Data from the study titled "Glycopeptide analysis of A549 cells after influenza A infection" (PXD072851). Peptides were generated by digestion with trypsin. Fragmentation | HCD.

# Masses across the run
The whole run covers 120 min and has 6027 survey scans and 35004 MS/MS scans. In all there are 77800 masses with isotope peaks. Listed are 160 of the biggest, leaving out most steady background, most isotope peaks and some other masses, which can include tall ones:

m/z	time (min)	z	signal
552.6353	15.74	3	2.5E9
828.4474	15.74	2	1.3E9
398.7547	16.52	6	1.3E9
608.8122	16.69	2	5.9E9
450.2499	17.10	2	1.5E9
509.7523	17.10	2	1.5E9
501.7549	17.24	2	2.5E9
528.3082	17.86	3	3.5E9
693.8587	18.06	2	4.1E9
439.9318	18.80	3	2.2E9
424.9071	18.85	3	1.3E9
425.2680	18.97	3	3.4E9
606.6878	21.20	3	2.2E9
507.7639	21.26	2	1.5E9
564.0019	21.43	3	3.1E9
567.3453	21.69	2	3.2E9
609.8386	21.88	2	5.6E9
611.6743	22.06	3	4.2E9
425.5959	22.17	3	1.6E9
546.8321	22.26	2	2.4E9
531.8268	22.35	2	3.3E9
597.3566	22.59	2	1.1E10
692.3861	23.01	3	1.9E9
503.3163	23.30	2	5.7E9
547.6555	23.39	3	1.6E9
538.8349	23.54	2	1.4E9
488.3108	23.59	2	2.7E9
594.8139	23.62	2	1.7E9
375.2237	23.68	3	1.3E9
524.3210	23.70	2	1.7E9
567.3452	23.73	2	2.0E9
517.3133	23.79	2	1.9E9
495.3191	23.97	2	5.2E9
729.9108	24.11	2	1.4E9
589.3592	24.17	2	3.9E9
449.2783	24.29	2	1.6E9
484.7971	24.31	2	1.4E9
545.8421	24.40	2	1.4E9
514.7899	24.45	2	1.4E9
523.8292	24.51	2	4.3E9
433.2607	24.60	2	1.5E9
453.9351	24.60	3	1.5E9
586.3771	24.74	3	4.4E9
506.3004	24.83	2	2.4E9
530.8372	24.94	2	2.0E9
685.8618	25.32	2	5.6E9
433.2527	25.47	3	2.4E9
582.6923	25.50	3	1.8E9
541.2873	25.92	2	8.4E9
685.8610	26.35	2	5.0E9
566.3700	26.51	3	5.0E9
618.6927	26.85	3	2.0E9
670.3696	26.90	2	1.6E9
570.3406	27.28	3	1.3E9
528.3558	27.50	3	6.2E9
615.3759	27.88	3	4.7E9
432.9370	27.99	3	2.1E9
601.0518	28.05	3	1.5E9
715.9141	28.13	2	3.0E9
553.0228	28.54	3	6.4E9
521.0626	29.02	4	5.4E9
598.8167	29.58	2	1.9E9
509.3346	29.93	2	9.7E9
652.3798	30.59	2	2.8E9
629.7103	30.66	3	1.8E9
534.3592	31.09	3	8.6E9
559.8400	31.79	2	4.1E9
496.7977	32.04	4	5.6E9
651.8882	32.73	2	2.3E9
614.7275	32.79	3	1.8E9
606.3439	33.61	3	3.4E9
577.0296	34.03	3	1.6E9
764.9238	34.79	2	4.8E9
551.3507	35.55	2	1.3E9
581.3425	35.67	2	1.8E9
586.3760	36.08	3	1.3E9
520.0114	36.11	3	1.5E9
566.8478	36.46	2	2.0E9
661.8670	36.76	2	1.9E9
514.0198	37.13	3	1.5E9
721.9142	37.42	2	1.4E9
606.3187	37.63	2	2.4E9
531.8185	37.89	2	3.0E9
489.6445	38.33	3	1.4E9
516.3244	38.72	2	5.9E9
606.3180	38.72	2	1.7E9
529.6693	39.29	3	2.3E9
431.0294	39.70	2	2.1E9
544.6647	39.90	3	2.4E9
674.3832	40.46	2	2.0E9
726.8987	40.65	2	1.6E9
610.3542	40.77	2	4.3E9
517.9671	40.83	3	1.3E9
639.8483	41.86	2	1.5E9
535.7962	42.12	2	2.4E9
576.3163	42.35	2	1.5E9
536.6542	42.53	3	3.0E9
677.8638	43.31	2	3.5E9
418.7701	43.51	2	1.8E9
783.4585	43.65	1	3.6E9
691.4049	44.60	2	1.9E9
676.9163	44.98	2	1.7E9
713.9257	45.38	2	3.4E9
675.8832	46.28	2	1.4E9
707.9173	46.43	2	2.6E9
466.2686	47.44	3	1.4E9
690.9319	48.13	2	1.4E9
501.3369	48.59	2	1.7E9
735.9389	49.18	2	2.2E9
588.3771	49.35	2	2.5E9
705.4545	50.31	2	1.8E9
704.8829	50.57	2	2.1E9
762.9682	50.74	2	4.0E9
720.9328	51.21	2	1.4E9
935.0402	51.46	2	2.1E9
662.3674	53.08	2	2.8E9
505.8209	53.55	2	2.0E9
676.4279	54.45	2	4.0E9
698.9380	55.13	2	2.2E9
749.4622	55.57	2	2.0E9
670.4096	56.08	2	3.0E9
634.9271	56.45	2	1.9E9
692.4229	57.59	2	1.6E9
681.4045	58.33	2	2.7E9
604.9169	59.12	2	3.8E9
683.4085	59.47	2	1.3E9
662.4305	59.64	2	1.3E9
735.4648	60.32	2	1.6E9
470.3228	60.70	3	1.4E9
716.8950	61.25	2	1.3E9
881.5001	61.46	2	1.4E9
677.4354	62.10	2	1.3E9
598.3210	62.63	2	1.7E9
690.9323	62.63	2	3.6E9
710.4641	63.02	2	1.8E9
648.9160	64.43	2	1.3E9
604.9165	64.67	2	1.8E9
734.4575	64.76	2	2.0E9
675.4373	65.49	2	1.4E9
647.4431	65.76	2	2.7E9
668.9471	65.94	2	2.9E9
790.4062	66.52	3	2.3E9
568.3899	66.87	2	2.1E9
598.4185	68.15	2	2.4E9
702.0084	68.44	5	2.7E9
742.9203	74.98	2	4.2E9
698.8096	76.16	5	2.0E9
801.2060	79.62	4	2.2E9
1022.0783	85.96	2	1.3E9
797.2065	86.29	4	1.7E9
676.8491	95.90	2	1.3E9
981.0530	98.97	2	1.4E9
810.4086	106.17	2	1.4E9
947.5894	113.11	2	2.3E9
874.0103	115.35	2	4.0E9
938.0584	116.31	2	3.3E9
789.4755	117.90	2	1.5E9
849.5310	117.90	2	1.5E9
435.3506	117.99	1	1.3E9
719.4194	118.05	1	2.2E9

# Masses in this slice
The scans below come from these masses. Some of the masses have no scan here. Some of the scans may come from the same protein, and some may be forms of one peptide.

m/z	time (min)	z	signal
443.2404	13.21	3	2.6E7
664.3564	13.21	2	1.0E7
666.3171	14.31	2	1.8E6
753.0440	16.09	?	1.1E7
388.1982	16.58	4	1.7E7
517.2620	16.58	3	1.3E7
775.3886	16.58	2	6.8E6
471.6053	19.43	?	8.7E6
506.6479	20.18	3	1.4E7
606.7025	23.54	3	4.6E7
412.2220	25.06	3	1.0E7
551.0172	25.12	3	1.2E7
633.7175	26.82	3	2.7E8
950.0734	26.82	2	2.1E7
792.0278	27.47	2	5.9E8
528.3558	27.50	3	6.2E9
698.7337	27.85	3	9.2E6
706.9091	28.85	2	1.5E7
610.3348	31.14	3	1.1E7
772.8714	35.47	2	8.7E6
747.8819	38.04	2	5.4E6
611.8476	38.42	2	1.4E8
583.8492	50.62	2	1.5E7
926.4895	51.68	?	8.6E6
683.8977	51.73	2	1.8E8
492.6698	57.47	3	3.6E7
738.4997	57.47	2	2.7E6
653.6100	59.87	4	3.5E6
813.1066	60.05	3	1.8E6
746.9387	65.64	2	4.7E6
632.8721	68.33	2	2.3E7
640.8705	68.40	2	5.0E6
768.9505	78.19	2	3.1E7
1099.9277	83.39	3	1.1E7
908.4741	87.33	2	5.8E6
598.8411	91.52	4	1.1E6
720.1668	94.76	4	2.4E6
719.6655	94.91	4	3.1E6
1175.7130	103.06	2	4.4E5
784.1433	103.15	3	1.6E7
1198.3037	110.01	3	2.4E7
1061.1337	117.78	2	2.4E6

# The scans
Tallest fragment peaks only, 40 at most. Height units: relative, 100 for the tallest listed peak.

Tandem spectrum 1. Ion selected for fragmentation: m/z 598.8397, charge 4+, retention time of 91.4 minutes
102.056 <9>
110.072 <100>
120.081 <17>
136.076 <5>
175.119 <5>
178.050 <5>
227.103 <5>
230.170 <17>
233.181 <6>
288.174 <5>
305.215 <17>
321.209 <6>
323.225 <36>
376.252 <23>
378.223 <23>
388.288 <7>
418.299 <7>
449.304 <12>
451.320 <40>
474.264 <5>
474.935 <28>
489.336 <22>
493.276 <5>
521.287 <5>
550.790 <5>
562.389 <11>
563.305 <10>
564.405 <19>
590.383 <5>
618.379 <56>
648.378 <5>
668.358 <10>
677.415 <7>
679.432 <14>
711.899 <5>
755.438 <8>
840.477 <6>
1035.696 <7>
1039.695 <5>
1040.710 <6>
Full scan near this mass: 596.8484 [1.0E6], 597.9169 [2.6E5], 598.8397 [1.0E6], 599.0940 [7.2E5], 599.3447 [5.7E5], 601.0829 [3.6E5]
Top hit: unassigned

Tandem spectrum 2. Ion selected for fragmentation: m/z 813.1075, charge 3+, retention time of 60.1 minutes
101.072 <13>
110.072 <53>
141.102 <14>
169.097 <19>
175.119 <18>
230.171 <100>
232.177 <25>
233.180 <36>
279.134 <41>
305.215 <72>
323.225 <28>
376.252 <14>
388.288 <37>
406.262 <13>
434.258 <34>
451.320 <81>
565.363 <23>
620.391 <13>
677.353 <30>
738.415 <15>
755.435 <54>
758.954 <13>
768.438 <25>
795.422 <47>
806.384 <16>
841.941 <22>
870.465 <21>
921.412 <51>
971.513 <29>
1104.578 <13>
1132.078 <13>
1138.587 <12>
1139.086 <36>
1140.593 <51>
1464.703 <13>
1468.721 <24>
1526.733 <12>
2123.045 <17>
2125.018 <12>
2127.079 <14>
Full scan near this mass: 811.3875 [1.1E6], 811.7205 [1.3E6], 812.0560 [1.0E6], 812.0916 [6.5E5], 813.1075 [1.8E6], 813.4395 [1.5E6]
Top hit: [+304.2071]-ENEEDK[+304.2071]LTDW[+3.9949]NK[+304.2071]
Certainty: 0.90
Source protein: RNA-binding protein 6 (RBM6, P78332)
Peak identities: 305.215: cleaved tag; 406.262: a1; 434.258: b1; 451.320: y1; 565.363: y2; 738.415: y3-17; 755.435: y3; 758.954: y7^2; 806.384: b4; 841.941: b9^2; 870.465: y4; 921.412: b5; 971.513: y5

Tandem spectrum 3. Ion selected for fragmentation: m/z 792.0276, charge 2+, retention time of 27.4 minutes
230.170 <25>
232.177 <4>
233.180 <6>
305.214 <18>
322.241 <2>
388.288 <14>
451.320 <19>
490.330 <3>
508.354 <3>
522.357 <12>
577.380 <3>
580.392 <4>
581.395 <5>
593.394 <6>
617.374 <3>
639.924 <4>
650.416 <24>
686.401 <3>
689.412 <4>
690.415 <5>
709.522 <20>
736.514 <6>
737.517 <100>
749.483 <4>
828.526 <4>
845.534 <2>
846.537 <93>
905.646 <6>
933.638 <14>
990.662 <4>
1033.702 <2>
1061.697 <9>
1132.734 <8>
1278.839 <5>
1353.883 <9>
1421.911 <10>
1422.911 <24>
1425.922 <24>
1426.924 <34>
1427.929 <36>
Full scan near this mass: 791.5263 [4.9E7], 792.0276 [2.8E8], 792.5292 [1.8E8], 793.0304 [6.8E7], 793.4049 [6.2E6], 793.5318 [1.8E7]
Top hit: [+304.2071]-K[+304.2071]PVGAAK[+304.2071]
Certainty: 0.99
Source protein: Histone H1.2 (H1-2, P16403)
Peak identities: 305.214: cleaved tag; 451.320: y1; 522.357: y2; 593.394: y3; 650.416: y4; 709.522: a1; 737.517: b1; 749.483: y5; 846.537: y6; 905.646: a3; 933.638: b3; 990.662: b4; 1033.702: a5; 1061.697: b5; 1132.734: b6

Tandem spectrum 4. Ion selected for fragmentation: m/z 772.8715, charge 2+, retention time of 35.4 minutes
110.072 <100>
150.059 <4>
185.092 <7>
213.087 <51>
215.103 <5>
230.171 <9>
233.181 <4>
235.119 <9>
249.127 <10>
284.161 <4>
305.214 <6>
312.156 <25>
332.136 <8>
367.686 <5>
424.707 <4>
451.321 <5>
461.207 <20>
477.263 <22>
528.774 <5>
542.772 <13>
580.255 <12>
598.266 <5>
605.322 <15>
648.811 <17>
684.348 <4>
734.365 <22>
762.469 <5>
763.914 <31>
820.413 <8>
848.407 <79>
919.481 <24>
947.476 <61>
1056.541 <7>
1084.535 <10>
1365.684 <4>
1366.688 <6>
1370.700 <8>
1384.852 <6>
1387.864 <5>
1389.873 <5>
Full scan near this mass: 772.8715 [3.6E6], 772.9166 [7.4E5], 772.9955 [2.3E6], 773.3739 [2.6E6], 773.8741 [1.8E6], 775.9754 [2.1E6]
Top hit: [+304.2071]-GDQENVHPDVM
Certainty: 0.99
Source protein: Importin subunit beta-1 (KPNB1, Q14974)
Peak identities: 110.072: imm. H; 150.059: y1; 185.092: internal PD-28; 213.087: internal PD; 215.103: internal DV; 235.119: internal HP; 249.127: y2; 305.214: cleaved tag; 312.156: internal PDV; 461.207: y4; 477.263: b2; 542.772: b7^2; 580.255: y5-18; 598.266: y5; 605.322: b3; 648.811: b9^2; 734.365: b4; 820.413: a5; 848.407: b5; 919.481: a6; 947.476: b6; 1056.541: a7; 1084.535: b7

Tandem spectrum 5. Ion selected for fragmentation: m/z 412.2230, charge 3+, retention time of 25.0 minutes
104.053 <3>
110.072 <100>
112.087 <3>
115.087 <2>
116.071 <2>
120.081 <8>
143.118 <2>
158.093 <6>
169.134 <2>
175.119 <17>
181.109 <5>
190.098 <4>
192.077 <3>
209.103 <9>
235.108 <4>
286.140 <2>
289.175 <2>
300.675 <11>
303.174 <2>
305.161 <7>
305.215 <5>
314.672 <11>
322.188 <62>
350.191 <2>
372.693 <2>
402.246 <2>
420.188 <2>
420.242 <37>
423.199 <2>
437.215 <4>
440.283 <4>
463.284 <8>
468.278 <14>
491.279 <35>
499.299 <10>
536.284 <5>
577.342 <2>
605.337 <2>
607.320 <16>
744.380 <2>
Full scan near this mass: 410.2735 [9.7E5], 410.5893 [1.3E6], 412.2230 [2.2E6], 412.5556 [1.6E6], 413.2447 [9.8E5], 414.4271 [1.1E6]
Top hit: [+304.2071]-DAHAVDFR
Certainty: 0.99
Source protein: RNA-binding protein 6 (RBM6, P78332)
Peak identities: 110.072: imm. H; 112.087: imm. R-17; 120.081: imm. F; 158.093: y1-17; 175.119: y1; 181.109: internal AH-28; 209.103: internal AH; 286.140: internal AVD; 305.161: y2-17; 305.215: cleaved tag; 314.672: b3^2; 322.188: y2; 350.191: b4^2; 372.693: y6^2; 420.188: y3-17; 420.242: b1; 423.199: internal HAVD; 437.215: y3; 463.284: a2; 491.279: b2; 536.284: y4; 607.320: y5; 744.380: y6

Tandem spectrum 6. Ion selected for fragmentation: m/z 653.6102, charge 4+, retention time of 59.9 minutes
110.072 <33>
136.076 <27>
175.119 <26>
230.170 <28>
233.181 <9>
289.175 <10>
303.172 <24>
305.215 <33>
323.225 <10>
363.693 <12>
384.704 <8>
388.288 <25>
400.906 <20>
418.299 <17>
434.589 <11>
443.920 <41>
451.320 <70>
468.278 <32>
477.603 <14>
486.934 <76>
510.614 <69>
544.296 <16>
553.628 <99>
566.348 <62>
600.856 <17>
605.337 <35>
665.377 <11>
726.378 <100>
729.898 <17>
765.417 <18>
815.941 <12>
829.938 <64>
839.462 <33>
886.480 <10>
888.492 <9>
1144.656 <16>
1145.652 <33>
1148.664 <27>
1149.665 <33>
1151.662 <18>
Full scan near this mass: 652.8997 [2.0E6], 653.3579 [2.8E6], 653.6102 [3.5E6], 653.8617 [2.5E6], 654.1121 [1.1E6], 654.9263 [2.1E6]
Top hit: [+304.2071]-YHYK[+304.2071]EEAEIIC[+57.0215]DK[+304.2071] isolated at M+1
Certainty: 0.99
Source protein: N-acylneuraminate-9-phosphatase (NANP, Q8TBE9)
Peak identities: 110.072: imm. H; 136.076: imm. Y; 303.172: b2^2; 305.215: cleaved tag; 363.693: y3^2; 384.704: b3^2; 400.906: b4^3; 443.920: b5^3; 451.320: y1; 468.278: b1; 486.934: b6^3; 510.614: b7^3; 553.628: b8^3; 566.348: y2; 600.856: b4^2; 605.337: b2; 665.377: b5^2; 726.378: y3; 729.898: b6^2; 765.417: b7^2; 829.938: b8^2; 839.462: y4; 886.480: b9^2

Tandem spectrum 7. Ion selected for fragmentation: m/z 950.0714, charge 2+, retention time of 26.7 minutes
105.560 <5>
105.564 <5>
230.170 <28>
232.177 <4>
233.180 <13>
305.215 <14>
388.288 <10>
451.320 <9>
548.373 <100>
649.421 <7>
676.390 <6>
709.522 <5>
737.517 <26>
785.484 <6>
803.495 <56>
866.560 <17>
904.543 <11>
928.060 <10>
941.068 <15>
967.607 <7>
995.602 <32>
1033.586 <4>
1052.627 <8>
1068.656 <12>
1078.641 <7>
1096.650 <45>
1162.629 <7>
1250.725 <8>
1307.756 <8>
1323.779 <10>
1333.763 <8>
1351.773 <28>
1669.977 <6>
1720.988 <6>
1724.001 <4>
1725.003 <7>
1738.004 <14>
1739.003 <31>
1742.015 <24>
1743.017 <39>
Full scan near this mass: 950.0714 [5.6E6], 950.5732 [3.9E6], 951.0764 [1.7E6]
Top hit: [+304.2071]-K[+304.2071]EETPGTPK[+304.2071]
Certainty: 0.99
Source protein: Translocation protein SEC62 (SEC62, Q99442)
Peak identities: 305.215: cleaved tag; 451.320: y1; 548.373: y2; 649.421: y3; 676.390: b7^2; 709.522: a1; 737.517: b1; 785.484: y5-18; 803.495: y5; 866.560: b2; 904.543: y6; 941.068: precursor-18^2; 967.607: a3; 995.602: b3; 1033.586: y7; 1068.656: a4; 1078.641: b4-18; 1096.650: b4; 1162.629: y8; 1250.725: b6; 1323.779: a7; 1333.763: b7-18; 1351.773: b7

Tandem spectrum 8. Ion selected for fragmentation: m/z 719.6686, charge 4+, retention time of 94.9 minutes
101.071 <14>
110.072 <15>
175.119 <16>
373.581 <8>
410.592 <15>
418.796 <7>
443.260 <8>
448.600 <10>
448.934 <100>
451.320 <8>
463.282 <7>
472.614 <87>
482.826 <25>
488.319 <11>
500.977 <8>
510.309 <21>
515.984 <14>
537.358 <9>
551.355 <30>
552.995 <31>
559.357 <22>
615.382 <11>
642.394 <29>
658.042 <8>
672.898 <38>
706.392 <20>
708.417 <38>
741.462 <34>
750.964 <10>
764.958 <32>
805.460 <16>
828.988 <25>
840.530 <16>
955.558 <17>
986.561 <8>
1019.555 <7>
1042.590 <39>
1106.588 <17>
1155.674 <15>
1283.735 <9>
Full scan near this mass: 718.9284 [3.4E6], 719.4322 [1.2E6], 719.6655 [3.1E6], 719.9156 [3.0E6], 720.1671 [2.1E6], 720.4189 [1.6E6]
Top hit: [+304.2071]-K[+304.2071]VQHQDALQISDVVM[+15.9949]ASLLR
Certainty: 0.90
Source protein: Importin subunit beta-1 (KPNB1, Q14974)
Peak identities: 101.071: imm. Q; 110.072: imm. H; 175.119: y1; 410.592: b5^3; 418.796: b2^2; 448.934: b6^3; 472.614: b7^3; 482.826: b3^2; 488.319: y4; 510.309: b8^3; 551.355: b4^2; 552.995: b9^3; 559.357: y5; 615.382: b5^2; 642.394: y6-64; 658.042: b12^3; 672.898: b6^2; 706.392: y6; 708.417: b7^2; 741.462: y7-64; 764.958: b8^2; 805.460: y7; 828.988: b9^2; 840.530: y8-64; 955.558: y9-64; 986.561: b12^2; 1019.555: y9; 1042.590: y10-64; 1106.588: y10; 1155.674: y11-64; 1283.735: y12-64

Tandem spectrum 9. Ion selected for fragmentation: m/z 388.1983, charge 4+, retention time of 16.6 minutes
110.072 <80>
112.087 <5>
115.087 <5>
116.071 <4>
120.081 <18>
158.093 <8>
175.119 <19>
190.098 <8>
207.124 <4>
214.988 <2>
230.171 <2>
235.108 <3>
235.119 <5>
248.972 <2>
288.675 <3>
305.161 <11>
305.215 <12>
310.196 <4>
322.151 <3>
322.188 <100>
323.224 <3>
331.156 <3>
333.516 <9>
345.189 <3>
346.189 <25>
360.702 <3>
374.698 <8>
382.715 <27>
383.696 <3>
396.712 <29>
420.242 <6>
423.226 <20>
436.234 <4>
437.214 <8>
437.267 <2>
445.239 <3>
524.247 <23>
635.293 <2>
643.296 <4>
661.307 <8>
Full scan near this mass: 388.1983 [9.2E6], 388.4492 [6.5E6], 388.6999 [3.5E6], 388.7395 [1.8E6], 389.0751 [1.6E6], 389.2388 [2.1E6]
Top hit: [+304.2071]-DRDTPHSDFR
Certainty: 0.99
Source protein: RNA-binding protein 6 (RBM6, P78332)
Peak identities: 110.072: imm. H; 112.087: imm. R-17; 120.081: imm. F; 158.093: y1-17; 175.119: y1; 207.124: internal PH-28; 235.119: internal PH; 288.675: b2^2; 305.161: y2-17; 305.215: cleaved tag; 322.151: y5-18^2; 322.188: y2; 331.156: y5^2; 346.189: b3^2; 383.696: precursor-18^4; 396.712: b4^2; 420.242: b1; 436.234: b5-18^2; 437.214: y3; 445.239: b5^2; 524.247: y4; 643.296: y5-18; 661.307: y5

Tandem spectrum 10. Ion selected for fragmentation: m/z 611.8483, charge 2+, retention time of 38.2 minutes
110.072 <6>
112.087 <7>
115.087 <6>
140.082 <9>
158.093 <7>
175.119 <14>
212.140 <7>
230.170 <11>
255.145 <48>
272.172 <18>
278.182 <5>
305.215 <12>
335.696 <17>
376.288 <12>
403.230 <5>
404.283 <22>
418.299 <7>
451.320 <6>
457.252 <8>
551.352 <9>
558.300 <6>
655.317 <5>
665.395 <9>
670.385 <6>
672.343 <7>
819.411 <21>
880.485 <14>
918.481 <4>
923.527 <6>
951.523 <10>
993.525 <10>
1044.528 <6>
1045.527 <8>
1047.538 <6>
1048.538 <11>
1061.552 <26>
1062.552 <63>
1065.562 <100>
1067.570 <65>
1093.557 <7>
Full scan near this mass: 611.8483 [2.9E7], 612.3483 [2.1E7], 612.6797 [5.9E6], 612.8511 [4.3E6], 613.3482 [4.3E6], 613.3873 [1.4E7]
Top hit: [+304.2071]-VFNTGGAPR
Certainty: 0.99
Source protein: Multifunctional protein CAD (CAD, P27708)
Peak identities: 112.087: imm. R-17; 158.093: y1-17; 175.119: y1; 255.145: y2-17; 272.172: y2; 305.215: cleaved tag; 376.288: a1; 404.283: b1; 457.252: y5; 551.352: b2; 558.300: y6; 655.317: y7-17; 665.395: b3; 672.343: y7; 819.411: y8; 880.485: b6; 923.527: a7; 951.523: b7

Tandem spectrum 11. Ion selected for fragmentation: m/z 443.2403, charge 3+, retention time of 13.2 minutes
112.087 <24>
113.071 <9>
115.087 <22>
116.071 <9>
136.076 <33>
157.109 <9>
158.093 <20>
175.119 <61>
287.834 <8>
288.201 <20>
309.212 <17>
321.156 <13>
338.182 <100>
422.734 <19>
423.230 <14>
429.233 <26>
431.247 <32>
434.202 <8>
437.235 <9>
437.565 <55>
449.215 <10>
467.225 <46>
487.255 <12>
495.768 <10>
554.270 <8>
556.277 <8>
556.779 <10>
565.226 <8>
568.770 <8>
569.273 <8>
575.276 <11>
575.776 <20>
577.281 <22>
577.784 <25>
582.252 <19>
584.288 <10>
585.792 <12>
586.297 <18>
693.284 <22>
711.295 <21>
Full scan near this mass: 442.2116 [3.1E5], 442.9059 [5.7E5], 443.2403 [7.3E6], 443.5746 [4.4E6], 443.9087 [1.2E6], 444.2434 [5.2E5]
Top hit: [+304.2071]-RREDEYR
Certainty: 0.99
Source protein: ATP-dependent clpX-like chaperone, mitochondrial (CLPX, O76031)
Peak identities: 112.087: imm. R-17; 136.076: imm. Y; 157.109: y1-18; 158.093: y1-17; 175.119: y1; 309.212: b2^2; 321.156: y2-17; 338.182: y2; 422.734: b4-17^2; 431.247: b4^2; 434.202: y6^2; 437.235: precursor-18^3; 437.565: precursor-17^3; 449.215: y3-18; 467.225: y3; 487.255: b5-17^2; 495.768: b5^2; 565.226: y4-17; 582.252: y4; 693.284: y5-18; 711.295: y5

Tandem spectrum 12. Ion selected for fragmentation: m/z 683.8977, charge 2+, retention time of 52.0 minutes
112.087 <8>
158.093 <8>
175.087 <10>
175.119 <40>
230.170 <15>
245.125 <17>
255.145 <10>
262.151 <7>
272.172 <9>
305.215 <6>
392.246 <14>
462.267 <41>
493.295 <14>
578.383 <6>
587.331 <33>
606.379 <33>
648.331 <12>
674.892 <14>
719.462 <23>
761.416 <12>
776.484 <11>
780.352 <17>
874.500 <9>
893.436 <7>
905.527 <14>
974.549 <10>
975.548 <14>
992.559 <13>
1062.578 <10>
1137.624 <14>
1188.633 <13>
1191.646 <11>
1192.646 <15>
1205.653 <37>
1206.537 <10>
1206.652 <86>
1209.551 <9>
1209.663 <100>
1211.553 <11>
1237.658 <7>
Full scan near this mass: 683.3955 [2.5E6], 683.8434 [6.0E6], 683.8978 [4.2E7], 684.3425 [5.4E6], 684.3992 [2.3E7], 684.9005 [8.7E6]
Top hit: [+304.2071]-STIIGESISR
Certainty: 0.99
Source protein: Arginine--tRNA ligase, cytoplasmic (RARS1, P54136)
Peak identities: 112.087: imm. R-17; 158.093: y1-17; 175.119: y1; 245.125: y2-17; 262.151: y2; 305.215: cleaved tag; 392.246: b1; 462.267: y4; 493.295: b2; 578.383: a3; 606.379: b3; 648.331: y6; 674.892: precursor-18^2; 719.462: b4; 761.416: y7; 776.484: b5; 874.500: y8; 905.527: b6; 974.549: b7-18; 975.548: y9; 992.559: b7

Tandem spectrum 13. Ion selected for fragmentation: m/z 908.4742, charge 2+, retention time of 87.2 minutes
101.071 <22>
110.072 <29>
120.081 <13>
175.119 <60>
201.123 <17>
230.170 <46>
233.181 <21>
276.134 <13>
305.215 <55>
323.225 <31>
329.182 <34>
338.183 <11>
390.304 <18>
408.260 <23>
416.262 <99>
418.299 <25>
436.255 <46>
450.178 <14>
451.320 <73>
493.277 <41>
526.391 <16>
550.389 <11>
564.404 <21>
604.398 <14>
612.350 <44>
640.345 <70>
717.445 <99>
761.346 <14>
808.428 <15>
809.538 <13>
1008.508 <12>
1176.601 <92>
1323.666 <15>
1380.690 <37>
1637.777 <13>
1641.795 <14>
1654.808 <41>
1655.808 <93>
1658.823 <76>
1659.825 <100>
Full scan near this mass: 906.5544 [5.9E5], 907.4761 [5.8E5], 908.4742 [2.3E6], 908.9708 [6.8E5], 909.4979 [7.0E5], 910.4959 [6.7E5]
Top hit: [+304.2071]-MGFPATTFQDIQR
Certainty: 0.99
Source protein: Conserved oligomeric Golgi complex subunit 4 (COG4, Q9H9E3)
Peak identities: 101.071: imm. Q; 120.081: imm. F; 175.119: y1; 305.215: cleaved tag; 408.260: a1; 416.262: y3; 436.255: b1; 493.277: b2; 612.350: a3; 640.345: b3; 808.428: b5; 1008.508: y8; 1176.601: y10; 1323.666: y11; 1380.690: y12

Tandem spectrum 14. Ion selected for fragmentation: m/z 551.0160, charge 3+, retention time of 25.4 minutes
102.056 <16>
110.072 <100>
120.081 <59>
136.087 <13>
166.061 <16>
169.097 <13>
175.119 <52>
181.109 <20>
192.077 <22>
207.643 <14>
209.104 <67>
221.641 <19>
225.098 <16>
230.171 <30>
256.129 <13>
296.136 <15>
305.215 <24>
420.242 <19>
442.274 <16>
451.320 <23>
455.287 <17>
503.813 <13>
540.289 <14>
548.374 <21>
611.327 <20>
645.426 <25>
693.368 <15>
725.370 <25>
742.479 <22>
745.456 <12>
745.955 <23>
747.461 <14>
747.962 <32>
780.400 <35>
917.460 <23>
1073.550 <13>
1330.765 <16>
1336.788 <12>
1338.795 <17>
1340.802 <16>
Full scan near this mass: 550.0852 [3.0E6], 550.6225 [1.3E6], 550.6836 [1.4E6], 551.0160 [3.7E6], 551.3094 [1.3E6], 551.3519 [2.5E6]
Top hit: [+304.2071]-DK[+304.2071]GPPPK[+304.2071]
Certainty: 0.90
Source protein: Nuclear receptor corepressor 1 (NCOR1, O75376)
Peak identities: 305.215: cleaved tag; 420.242: b1; 451.320: y1; 455.287: b3^2; 503.813: b4^2; 548.374: y2; 645.426: y3; 742.479: y4

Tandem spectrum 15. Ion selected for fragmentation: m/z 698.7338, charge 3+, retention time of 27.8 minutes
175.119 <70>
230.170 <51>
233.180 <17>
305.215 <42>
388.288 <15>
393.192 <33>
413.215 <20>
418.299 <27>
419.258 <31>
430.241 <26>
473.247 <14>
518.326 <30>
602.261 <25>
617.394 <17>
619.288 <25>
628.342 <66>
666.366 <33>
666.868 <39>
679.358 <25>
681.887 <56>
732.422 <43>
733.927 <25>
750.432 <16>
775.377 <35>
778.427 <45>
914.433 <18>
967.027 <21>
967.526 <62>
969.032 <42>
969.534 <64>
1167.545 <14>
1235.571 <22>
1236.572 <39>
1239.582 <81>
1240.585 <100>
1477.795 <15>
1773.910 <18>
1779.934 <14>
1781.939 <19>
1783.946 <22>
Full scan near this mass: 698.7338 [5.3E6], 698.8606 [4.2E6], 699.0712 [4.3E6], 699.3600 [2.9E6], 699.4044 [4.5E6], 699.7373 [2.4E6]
Top hit: [+304.2071]-NVVDSSQK[+304.2071]PTPSAR
Certainty: 0.99
Source protein: Histone-lysine N-methyltransferase 2A (KMT2A, Q03164)
Peak identities: 175.119: y1; 305.215: cleaved tag; 413.215: y4-17; 419.258: b1; 430.241: y4; 518.326: b2; 617.394: b3; 628.342: y6; 681.887: y10^2; 732.422: b4; 733.927: b8^2; 1477.795: y11

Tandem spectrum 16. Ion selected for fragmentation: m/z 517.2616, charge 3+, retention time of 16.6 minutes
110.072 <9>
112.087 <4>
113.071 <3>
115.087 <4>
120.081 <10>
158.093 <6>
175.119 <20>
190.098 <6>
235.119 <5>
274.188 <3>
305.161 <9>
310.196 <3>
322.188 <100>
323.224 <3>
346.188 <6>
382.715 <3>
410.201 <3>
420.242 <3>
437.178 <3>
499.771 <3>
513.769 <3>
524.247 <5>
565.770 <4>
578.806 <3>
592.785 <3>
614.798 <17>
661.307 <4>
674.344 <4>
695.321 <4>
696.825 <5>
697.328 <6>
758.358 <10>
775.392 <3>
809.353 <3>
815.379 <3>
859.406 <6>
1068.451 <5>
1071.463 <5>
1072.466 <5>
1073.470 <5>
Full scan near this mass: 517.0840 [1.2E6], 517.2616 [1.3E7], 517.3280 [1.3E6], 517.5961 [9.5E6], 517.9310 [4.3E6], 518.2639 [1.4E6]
The same neutral mass as scan 9, in a different charge state and at about the same time. Shared peaks include scan 9's b1, b3^2, y1, y2, y4 and y5.
Top hit: [+304.2071]-DRDTPHSDFR
Certainty: 0.99
Source protein: RNA-binding protein 6 (RBM6, P78332)
Peak identities: 110.072: imm. H; 112.087: imm. R-17; 120.081: imm. F; 158.093: y1-17; 175.119: y1; 235.119: internal PH; 305.161: y2-17; 322.188: y2; 346.188: b3^2; 420.242: b1; 437.178: internal PHSD; 513.769: b6^2; 524.247: y4; 565.770: y9^2; 614.798: b8^2; 661.307: y5; 674.344: b3-17; 758.358: y6; 775.392: b4-17; 859.406: y7

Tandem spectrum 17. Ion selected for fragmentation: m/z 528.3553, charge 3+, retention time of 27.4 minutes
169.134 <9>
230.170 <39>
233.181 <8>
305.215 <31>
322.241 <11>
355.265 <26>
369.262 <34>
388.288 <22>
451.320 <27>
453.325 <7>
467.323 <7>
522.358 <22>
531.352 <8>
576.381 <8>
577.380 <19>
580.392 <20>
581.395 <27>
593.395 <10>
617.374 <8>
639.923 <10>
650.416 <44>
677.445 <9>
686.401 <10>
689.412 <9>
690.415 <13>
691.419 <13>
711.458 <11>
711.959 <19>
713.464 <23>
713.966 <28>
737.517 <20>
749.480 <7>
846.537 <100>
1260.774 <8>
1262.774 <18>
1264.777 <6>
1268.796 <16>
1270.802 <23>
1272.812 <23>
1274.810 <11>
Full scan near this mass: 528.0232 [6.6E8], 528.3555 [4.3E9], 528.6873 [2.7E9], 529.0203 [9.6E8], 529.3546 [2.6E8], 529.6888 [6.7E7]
The same neutral mass as scan 3, in a different charge state and at about the same time. The peaks in common include that scan's b1, y1, y2, y3, y4, y5 and y6.
Top hit: [+304.2071]-K[+304.2071]PVGAAK[+304.2071]
Certainty: 0.99
Source protein: Histone H1.2 (H1-2, P16403)
Peak identities: 305.215: cleaved tag; 369.262: b1^2; 451.320: y1; 467.323: b3^2; 522.358: y2; 531.352: b5^2; 593.395: y3; 650.416: y4; 737.517: b1; 749.480: y5; 846.537: y6

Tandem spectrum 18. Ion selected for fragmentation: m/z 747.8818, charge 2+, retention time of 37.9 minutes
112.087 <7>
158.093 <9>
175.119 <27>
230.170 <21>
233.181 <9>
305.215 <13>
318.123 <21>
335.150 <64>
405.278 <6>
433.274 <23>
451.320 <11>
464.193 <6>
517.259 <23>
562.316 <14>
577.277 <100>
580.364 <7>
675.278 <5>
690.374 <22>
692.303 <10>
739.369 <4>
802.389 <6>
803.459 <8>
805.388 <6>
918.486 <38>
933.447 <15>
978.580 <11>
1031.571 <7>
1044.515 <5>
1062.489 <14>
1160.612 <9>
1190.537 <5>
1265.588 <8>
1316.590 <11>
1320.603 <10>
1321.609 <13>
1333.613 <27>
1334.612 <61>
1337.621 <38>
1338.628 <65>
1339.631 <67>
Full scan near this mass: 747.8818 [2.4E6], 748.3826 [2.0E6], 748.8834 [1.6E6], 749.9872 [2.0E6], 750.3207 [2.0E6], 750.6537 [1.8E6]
Top hit: [+304.2071]-QEQIDLEC[+57.0215]R
Certainty: 0.99
Source protein: Nuclear receptor corepressor 1 (NCOR1, O75376)
Peak identities: 112.087: imm. R-17; 158.093: y1-17; 175.119: y1; 305.215: cleaved tag; 318.123: y2-17; 335.150: y2; 405.278: a1; 433.274: b1; 464.193: y3; 562.316: b2; 577.277: y4; 675.278: y5-17; 690.374: b3; 692.303: y5; 739.369: precursor-17^2; 803.459: b4; 805.388: y6; 918.486: b5; 933.447: y7; 1031.571: b6; 1062.489: y8; 1160.612: b7

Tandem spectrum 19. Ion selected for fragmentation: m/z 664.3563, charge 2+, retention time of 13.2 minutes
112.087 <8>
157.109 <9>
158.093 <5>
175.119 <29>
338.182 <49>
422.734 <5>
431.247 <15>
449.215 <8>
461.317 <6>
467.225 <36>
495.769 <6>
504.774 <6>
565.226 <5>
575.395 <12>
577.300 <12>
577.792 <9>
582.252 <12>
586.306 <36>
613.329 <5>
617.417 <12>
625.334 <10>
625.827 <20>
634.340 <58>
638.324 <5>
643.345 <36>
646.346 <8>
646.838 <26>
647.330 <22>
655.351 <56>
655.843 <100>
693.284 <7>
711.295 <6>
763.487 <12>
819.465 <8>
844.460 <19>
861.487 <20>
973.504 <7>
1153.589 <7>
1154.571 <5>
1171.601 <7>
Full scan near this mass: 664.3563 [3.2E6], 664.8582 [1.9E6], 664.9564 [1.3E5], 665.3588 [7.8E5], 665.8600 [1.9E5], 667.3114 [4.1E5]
Same neutral mass as scan 11, at another charge and at about the same time. Recurring here: scan 11's b4^2, b5^2, y1, y2, y3, y4 and y5.
Top hit: [+304.2071]-RREDEYR
Certainty: 0.99
Source protein: ATP-dependent clpX-like chaperone, mitochondrial (CLPX, O76031)
Peak identities: 112.087: imm. R-17; 157.109: y1-18; 158.093: y1-17; 175.119: y1; 338.182: y2; 422.734: b4-17^2; 431.247: b4^2; 449.215: y3-18; 461.317: b1; 467.225: y3; 495.769: b5^2; 565.226: y4-17; 577.300: b6^2; 582.252: y4; 617.417: b2; 655.351: precursor-18^2; 655.843: precursor-17^2; 693.284: y5-18; 711.295: y5; 844.460: b4-17; 861.487: b4; 973.504: b5-17; 1153.589: b6

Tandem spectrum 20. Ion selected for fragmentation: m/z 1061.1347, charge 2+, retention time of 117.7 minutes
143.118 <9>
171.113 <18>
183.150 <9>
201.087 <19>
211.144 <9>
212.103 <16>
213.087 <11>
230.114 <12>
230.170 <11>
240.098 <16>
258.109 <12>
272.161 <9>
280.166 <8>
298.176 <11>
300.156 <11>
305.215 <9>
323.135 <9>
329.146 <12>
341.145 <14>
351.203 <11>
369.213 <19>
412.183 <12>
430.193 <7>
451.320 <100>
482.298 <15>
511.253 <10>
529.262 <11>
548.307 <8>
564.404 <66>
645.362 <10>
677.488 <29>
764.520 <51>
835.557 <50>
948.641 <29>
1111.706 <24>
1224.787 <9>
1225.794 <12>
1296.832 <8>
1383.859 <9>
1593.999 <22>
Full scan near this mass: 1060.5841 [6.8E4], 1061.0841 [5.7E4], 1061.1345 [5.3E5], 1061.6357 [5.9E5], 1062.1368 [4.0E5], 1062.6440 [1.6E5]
Top hit: no reliable match

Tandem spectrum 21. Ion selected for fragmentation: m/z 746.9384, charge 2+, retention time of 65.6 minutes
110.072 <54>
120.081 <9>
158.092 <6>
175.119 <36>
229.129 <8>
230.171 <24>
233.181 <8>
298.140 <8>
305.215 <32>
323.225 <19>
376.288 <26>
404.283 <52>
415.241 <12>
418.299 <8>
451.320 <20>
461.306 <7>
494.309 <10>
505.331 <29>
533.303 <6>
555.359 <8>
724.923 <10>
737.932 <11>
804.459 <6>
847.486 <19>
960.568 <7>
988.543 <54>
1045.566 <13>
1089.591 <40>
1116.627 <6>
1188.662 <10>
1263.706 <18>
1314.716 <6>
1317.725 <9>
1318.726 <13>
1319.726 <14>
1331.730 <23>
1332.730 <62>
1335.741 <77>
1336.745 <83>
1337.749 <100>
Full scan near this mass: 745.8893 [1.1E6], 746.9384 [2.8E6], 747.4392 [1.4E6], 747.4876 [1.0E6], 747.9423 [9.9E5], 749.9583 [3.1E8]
Top hit: [+304.2071]-VTPSSAISSIAR
Certainty: 0.99
Source protein: Enhancer of polycomb homolog 2 (EPC2, Q52LR7)
Peak identities: 158.092: y1-17; 175.119: y1; 229.129: y2-17; 305.215: cleaved tag; 376.288: a1; 404.283: b1; 505.331: b2; 533.303: y5; 737.932: precursor-18^2; 804.459: y8; 847.486: b6; 960.568: b7; 988.543: y10; 1089.591: y11; 1116.627: b9-18

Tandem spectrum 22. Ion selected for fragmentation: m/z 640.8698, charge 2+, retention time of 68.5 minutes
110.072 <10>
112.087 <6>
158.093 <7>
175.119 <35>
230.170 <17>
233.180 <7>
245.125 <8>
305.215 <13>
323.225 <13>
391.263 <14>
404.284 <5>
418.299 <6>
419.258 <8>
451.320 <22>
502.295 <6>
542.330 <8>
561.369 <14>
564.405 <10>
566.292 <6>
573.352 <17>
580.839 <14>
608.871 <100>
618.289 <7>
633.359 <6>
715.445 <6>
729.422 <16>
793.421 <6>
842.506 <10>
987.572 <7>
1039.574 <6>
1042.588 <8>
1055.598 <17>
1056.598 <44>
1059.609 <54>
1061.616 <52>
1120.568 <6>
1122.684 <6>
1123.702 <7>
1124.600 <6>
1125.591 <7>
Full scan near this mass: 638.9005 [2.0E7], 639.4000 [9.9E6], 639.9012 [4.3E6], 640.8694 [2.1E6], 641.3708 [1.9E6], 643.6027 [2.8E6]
Top hit: [+304.2071]-NM[+15.9949]INIISR
Certainty: 0.90
Source protein: Arginine--tRNA ligase, cytoplasmic (RARS1, P54136)
Peak identities: 112.087: imm. R-17; 158.093: y1-17; 175.119: y1; 245.125: y2-17; 305.215: cleaved tag; 391.263: a1; 419.258: b1; 502.295: b2-64; 566.292: b2; 608.871: precursor-64^2; 715.445: y6; 729.422: b4-64; 793.421: b4; 842.506: b5-64

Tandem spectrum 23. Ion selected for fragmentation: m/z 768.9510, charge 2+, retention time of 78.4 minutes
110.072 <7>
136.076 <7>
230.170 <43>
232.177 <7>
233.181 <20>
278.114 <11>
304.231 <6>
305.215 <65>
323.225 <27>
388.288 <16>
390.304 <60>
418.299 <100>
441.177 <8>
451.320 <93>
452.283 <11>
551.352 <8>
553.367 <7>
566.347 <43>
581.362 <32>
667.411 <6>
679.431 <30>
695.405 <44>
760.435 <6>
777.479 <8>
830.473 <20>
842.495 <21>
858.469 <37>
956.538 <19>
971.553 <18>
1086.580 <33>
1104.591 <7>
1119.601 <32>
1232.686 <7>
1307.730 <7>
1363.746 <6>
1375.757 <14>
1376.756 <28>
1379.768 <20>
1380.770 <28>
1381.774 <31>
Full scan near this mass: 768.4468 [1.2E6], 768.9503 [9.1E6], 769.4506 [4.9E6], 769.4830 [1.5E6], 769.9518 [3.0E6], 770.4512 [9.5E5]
Top hit: [+304.2071]-IYNYLDK[+304.2071]
Certainty: 0.50
Also possible: [+304.2071]-LYNYLDK[+304.2071], 0.50
Source protein: ATP-dependent clpX-like chaperone, mitochondrial (CLPX, O76031) (or a close relative)
Peak identities (first sequence): 136.076: imm. Y; 278.114: internal YN; 305.215: cleaved tag; 390.304: a1; 418.299: b1; 441.177: internal YNY; 451.320: y1; 553.367: a2; 566.347: y2; 581.362: b2; 667.411: a3; 679.431: y3; 695.405: b3; 760.435: precursor-17^2; 830.473: a4; 842.495: y4; 858.469: b4; 956.538: y5; 971.553: b5; 1086.580: b6; 1119.601: y6

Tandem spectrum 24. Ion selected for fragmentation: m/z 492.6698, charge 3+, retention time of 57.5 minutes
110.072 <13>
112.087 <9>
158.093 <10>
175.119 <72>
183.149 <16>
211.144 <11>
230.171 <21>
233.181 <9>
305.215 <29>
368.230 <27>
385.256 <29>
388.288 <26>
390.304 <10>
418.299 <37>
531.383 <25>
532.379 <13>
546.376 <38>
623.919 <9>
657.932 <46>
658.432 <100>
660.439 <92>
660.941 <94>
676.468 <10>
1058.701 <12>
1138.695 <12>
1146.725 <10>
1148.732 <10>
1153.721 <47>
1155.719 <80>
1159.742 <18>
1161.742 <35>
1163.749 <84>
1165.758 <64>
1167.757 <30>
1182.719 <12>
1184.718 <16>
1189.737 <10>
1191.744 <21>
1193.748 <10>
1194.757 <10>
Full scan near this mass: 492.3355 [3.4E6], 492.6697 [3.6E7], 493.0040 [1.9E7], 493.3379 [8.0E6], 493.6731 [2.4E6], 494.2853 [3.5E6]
Top hit: [+304.2071]-LLQK[+304.2071]PLR
Certainty: 0.95
Source protein: C-type mannose receptor 2 (MRC2, Q9UBG0)
Peak identities: 112.087: imm. R-17; 158.093: y1-17; 175.119: y1; 305.215: cleaved tag; 368.230: y3-17; 385.256: y3; 390.304: a1; 418.299: b1; 531.383: b2; 546.376: b4^2; 1058.701: y6

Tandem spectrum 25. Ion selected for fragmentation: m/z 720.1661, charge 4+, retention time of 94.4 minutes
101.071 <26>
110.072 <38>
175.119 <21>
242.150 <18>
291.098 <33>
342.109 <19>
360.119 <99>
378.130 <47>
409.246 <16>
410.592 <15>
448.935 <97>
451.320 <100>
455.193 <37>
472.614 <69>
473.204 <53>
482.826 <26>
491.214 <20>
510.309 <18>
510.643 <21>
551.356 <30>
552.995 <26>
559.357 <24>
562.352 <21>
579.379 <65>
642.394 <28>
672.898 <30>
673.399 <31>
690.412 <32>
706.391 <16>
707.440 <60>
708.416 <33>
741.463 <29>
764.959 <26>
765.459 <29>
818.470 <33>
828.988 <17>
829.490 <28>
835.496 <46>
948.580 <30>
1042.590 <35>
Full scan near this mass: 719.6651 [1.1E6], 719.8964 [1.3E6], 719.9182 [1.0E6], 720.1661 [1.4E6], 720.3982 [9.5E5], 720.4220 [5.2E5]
Top hit: [+304.2071]-K[+304.2071]VQHQDALQISDVVM[+15.9949]ASLLR isolated at M+2
Certainty: 0.99
Source protein: Importin subunit beta-1 (KPNB1, Q14974)
Peak identities: 101.071: imm. Q; 110.072: imm. H; 175.119: y1; 410.592: b5^3; 448.935: b6^3; 472.614: b7^3; 482.826: b3^2; 510.309: b8^3; 510.643: b8^3 iso1; 551.356: b4^2; 552.995: b9^3; 559.357: y5; 642.394: y6-64; 672.898: b6^2; 673.399: b6^2 iso1; 706.391: y6; 708.416: b7^2; 741.463: y7-64; 764.959: b8^2; 765.459: b8^2 iso1; 828.988: b9^2; 829.490: b9^2 iso1; 1042.590: y10-64

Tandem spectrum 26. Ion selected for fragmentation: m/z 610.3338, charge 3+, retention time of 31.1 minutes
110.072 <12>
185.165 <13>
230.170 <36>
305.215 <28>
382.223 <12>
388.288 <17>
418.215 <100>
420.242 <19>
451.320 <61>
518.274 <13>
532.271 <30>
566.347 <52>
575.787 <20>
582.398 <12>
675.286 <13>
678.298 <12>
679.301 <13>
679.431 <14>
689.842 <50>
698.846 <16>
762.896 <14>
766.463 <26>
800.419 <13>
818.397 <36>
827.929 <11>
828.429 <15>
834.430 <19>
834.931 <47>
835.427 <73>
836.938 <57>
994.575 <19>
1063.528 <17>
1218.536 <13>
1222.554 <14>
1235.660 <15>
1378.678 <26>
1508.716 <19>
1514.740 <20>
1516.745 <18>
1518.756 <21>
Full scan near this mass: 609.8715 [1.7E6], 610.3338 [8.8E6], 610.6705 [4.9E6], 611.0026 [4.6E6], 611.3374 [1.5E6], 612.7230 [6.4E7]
Top hit: [+304.2071]-DRGSDVESLDK[+304.2071]
Certainty: 0.99
Source protein: ATP-dependent zinc metalloprotease YME1L1 (YME1L1, Q96TA2)
Peak identities: 305.215: cleaved tag; 418.215: b5^2; 420.242: b1; 451.320: y1; 532.271: b7^2; 566.347: y2; 575.787: b8^2; 679.431: y3; 689.842: b10^2; 766.463: y4; 818.397: b5-17; 835.427: b5; 994.575: y6; 1063.528: b7; 1378.678: b10

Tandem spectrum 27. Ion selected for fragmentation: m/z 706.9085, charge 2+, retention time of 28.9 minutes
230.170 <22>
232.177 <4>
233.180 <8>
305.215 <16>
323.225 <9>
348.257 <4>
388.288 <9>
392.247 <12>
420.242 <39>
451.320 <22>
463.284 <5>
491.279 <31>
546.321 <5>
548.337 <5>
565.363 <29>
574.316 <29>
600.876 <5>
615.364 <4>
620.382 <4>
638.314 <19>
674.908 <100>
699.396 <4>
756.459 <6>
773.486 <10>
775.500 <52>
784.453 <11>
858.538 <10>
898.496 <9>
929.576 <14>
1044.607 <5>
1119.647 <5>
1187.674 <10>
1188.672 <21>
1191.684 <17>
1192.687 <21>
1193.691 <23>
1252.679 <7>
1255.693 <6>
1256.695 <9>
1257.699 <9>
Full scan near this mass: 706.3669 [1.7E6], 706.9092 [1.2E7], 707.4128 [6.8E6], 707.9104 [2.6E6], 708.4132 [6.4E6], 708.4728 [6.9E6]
Top hit: [+304.2071]-DAM[+15.9949]PINK[+304.2071]
Certainty: 0.99
Source protein: ATP-dependent zinc metalloprotease YME1L1 (YME1L1, Q96TA2)
Peak identities: 305.215: cleaved tag; 392.247: a1; 420.242: b1; 451.320: y1; 463.284: a2; 491.279: b2; 548.337: y2-17; 565.363: y2; 574.316: b3-64; 638.314: b3; 674.908: precursor-64^2; 775.500: y4; 784.453: b5-64; 858.538: y5-64; 898.496: b6-64; 929.576: y6-64

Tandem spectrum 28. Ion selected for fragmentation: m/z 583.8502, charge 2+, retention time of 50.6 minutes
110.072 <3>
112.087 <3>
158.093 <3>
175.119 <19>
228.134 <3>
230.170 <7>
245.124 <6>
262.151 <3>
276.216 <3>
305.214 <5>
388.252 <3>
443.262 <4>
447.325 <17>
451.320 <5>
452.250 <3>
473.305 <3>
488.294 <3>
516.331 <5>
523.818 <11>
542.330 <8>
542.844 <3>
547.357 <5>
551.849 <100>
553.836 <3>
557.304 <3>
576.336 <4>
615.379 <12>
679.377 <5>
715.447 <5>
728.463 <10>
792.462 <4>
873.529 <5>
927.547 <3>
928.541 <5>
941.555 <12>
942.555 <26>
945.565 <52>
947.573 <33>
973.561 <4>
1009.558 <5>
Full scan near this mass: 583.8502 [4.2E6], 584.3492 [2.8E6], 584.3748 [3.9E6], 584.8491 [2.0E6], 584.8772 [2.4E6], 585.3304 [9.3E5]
Relative to scan 22, this peptide measures about 114.04 Da lighter. The peaks in common include that scan's y1 and y6. Shifted by that mass: scan 22's b2 to 452.250 (b1 here), b4 to 679.377 (b3 here).
Top hit: [+304.2071]-M[+15.9949]INIISR
Certainty: 0.90
Source protein: Arginine--tRNA ligase, cytoplasmic (RARS1, P54136)
Peak identities: 112.087: imm. R-17; 158.093: y1-17; 175.119: y1; 245.124: y2-17; 262.151: y2; 305.214: cleaved tag; 452.250: b1; 551.849: precursor-64^2; 615.379: b3-64; 679.377: b3; 715.447: y6; 728.463: b4-64; 792.462: b4

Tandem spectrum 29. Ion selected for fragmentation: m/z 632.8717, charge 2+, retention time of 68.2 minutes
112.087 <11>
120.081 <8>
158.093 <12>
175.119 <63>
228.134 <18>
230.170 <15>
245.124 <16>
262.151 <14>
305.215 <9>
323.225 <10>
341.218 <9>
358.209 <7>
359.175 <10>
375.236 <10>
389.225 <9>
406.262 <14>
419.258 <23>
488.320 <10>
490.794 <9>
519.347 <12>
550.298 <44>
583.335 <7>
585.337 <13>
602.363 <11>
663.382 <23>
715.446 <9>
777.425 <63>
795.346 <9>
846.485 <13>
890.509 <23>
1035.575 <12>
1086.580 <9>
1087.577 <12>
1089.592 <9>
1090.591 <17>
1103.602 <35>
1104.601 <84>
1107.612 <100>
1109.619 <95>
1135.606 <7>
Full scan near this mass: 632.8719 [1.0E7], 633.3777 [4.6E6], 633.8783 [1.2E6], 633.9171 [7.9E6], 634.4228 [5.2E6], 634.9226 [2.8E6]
Against scan 22, this peptide measures about 16.00 Da lighter. Shared peaks include scan 22's b1, y1 and y6. Shifted by that mass: that scan's b2 to 550.298, b4 to 777.425.
Top hit: [+304.2071]-NMINIISR
Certainty: 0.99
Source protein: Arginine--tRNA ligase, cytoplasmic (RARS1, P54136)
Peak identities: 112.087: imm. R-17; 158.093: y1-17; 175.119: y1; 245.124: y2-17; 262.151: y2; 305.215: cleaved tag; 341.218: internal INI; 358.209: y3-17; 359.175: internal MIN; 375.236: y3; 419.258: b1; 488.320: y4; 550.298: b2; 585.337: y5-17; 602.363: y5; 663.382: b3; 715.446: y6; 777.425: b4; 846.485: y7; 890.509: b5

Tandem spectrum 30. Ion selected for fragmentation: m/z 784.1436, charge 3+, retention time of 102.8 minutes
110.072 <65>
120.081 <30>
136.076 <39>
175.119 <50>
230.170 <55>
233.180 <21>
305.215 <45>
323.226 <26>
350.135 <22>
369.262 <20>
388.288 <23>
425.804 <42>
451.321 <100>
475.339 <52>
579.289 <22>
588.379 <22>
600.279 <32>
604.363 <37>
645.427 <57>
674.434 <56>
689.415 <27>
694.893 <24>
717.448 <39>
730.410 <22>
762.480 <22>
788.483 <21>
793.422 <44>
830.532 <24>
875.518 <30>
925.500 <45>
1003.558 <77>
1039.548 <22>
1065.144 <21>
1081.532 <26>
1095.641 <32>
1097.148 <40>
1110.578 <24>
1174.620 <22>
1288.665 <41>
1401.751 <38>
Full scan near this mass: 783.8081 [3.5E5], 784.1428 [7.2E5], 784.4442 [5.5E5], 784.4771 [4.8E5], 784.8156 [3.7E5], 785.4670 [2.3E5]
Top hit: [+304.2071]-K[+304.2071]LVINGNPITIFQER
Certainty: 0.99
Source protein: Glyceraldehyde-3-phosphate dehydrogenase (GAPDH, P04406)
Peak identities: 120.081: imm. F; 175.119: y1; 305.215: cleaved tag; 369.262: b1^2; 425.804: b2^2; 475.339: b3^2; 579.289: y4; 674.434: b7^2; 793.422: y6; 1003.558: y8; 1174.620: y10; 1288.665: y11; 1401.751: y12

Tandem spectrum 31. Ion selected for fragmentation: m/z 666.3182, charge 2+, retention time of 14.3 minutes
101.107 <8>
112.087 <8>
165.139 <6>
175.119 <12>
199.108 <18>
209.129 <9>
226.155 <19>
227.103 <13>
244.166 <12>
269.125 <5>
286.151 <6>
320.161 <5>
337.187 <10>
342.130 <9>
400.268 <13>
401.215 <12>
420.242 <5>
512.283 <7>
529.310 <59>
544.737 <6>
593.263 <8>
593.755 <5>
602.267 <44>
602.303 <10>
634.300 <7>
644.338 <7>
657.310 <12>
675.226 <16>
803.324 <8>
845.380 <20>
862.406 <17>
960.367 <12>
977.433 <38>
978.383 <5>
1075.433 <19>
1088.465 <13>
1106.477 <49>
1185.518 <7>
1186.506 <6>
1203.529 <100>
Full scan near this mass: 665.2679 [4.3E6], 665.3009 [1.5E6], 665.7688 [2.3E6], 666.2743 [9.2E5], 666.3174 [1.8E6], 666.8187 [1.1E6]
Top hit: no peptide assigned

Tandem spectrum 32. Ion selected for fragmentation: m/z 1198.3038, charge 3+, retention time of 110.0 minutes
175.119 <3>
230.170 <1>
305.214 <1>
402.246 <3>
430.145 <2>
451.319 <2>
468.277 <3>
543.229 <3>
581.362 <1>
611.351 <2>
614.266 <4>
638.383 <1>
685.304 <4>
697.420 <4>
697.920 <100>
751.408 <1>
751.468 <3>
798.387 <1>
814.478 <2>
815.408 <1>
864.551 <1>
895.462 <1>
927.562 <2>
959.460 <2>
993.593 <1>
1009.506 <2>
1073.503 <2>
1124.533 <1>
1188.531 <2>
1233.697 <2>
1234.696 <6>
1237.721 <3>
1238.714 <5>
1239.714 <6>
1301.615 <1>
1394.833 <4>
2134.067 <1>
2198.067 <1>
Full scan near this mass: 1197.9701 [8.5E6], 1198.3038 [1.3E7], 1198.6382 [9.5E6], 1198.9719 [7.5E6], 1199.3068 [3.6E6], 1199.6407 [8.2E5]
Top hit: unassigned

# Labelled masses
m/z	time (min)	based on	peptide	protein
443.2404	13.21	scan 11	[+304.2071]-RREDEYR	CLPX
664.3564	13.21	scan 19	[+304.2071]-RREDEYR	CLPX
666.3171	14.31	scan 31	no label	-
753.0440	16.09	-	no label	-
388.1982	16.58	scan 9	[+304.2071]-DRDTPHSDFR	RBM6
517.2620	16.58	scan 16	[+304.2071]-DRDTPHSDFR	RBM6
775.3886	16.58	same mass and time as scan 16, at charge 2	[+304.2071]-DRDTPHSDFR	RBM6
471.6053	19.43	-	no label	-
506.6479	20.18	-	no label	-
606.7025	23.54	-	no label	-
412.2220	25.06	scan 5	[+304.2071]-DAHAVDFR	RBM6
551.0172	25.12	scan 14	[+304.2071]-DK[+304.2071]GPPPK[+304.2071]	NCOR1
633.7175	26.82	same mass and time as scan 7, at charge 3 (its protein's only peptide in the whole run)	[+304.2071]-K[+304.2071]EETPGTPK[+304.2071]	SEC62 (rests on one peptide)
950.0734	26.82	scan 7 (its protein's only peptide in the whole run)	[+304.2071]-K[+304.2071]EETPGTPK[+304.2071]	SEC62 (rests on one peptide)
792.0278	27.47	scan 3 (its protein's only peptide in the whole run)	[+304.2071]-K[+304.2071]PVGAAK[+304.2071]	H1-2 (rests on one peptide)
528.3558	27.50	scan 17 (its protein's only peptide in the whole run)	[+304.2071]-K[+304.2071]PVGAAK[+304.2071]	H1-2 (rests on one peptide)
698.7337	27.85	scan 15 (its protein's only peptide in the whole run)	[+304.2071]-NVVDSSQK[+304.2071]PTPSAR	KMT2A (rests on one peptide)
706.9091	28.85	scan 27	[+304.2071]-DAM[+15.9949]PINK[+304.2071]	YME1L1
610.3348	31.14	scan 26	[+304.2071]-DRGSDVESLDK[+304.2071]	YME1L1
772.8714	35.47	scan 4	[+304.2071]-GDQENVHPDVM	KPNB1
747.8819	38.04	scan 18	[+304.2071]-QEQIDLEC[+57.0215]R	NCOR1
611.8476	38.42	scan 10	[+304.2071]-VFNTGGAPR	CAD
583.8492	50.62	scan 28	[+304.2071]-M[+15.9949]INIISR	RARS1
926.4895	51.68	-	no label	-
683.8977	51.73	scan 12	[+304.2071]-STIIGESISR	RARS1
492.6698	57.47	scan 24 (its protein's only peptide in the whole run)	[+304.2071]-LLQK[+304.2071]PLR	MRC2 (rests on one peptide)
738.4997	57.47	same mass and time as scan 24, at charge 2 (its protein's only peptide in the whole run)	[+304.2071]-LLQK[+304.2071]PLR	MRC2 (rests on one peptide)
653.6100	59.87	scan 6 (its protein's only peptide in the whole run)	[+304.2071]-YHYK[+304.2071]EEAEIIC[+57.0215]DK[+304.2071] isolated at M+1	NANP (rests on one peptide)
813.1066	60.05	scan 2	[+304.2071]-ENEEDK[+304.2071]LTDW[+3.9949]NK[+304.2071]	RBM6
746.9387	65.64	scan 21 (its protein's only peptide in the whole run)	[+304.2071]-VTPSSAISSIAR	EPC2 (rests on one peptide)
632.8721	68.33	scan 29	[+304.2071]-NMINIISR	RARS1
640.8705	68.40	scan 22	[+304.2071]-NM[+15.9949]INIISR	RARS1
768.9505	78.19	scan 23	[+304.2071]-IYNYLDK[+304.2071] (I or L uncertain)	CLPX (or a close relative)
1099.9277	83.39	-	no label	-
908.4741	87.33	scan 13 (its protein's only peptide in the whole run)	[+304.2071]-MGFPATTFQDIQR	COG4 (rests on one peptide)
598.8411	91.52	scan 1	no label	-
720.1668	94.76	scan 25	[+304.2071]-K[+304.2071]VQHQDALQISDVVM[+15.9949]ASLLR isolated at M+2	KPNB1
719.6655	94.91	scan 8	[+304.2071]-K[+304.2071]VQHQDALQISDVVM[+15.9949]ASLLR	KPNB1
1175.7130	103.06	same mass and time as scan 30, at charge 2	[+304.2071]-K[+304.2071]LVINGNPITIFQER	GAPDH
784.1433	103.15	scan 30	[+304.2071]-K[+304.2071]LVINGNPITIFQER	GAPDH
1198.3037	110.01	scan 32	no label	-
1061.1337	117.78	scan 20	no label	-

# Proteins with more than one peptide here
- Scans 2, 5, 9 and 16: 3 peptides of RNA-binding protein 6 (RBM6, P78332). These scans cover residues 159-166, 249-258 and 943-954 of its 1123 residues.
- Scans 4, 8 and 25: 2 peptides of Importin subunit beta-1 (KPNB1, Q14974). These scans cover residues 594-613 and 778-788 of its 876 residues.
- Scans 11, 19 and 23: 2 peptides of ATP-dependent clpX-like chaperone, mitochondrial (CLPX, O76031). These scans cover residues 172-178 and 230-236 of its 633 residues. 1 of the peptides could also come from a close relative.
- Scans 12, 22, 28 and 29: 3 peptides of Arginine--tRNA ligase, cytoplasmic (RARS1, P54136). These scans cover residues 72-79 and 214-223 of its 660 residues.
- Scans 14 and 18: 2 peptides of Nuclear receptor corepressor 1 (NCOR1, O75376). These scans cover residues 980-988 and 1906-1912 of its 2440 residues.
- Scans 26 and 27: 2 peptides of ATP-dependent zinc metalloprotease YME1L1 (YME1L1, Q96TA2). These scans cover residues 243-253 and 612-618 of its 773 residues.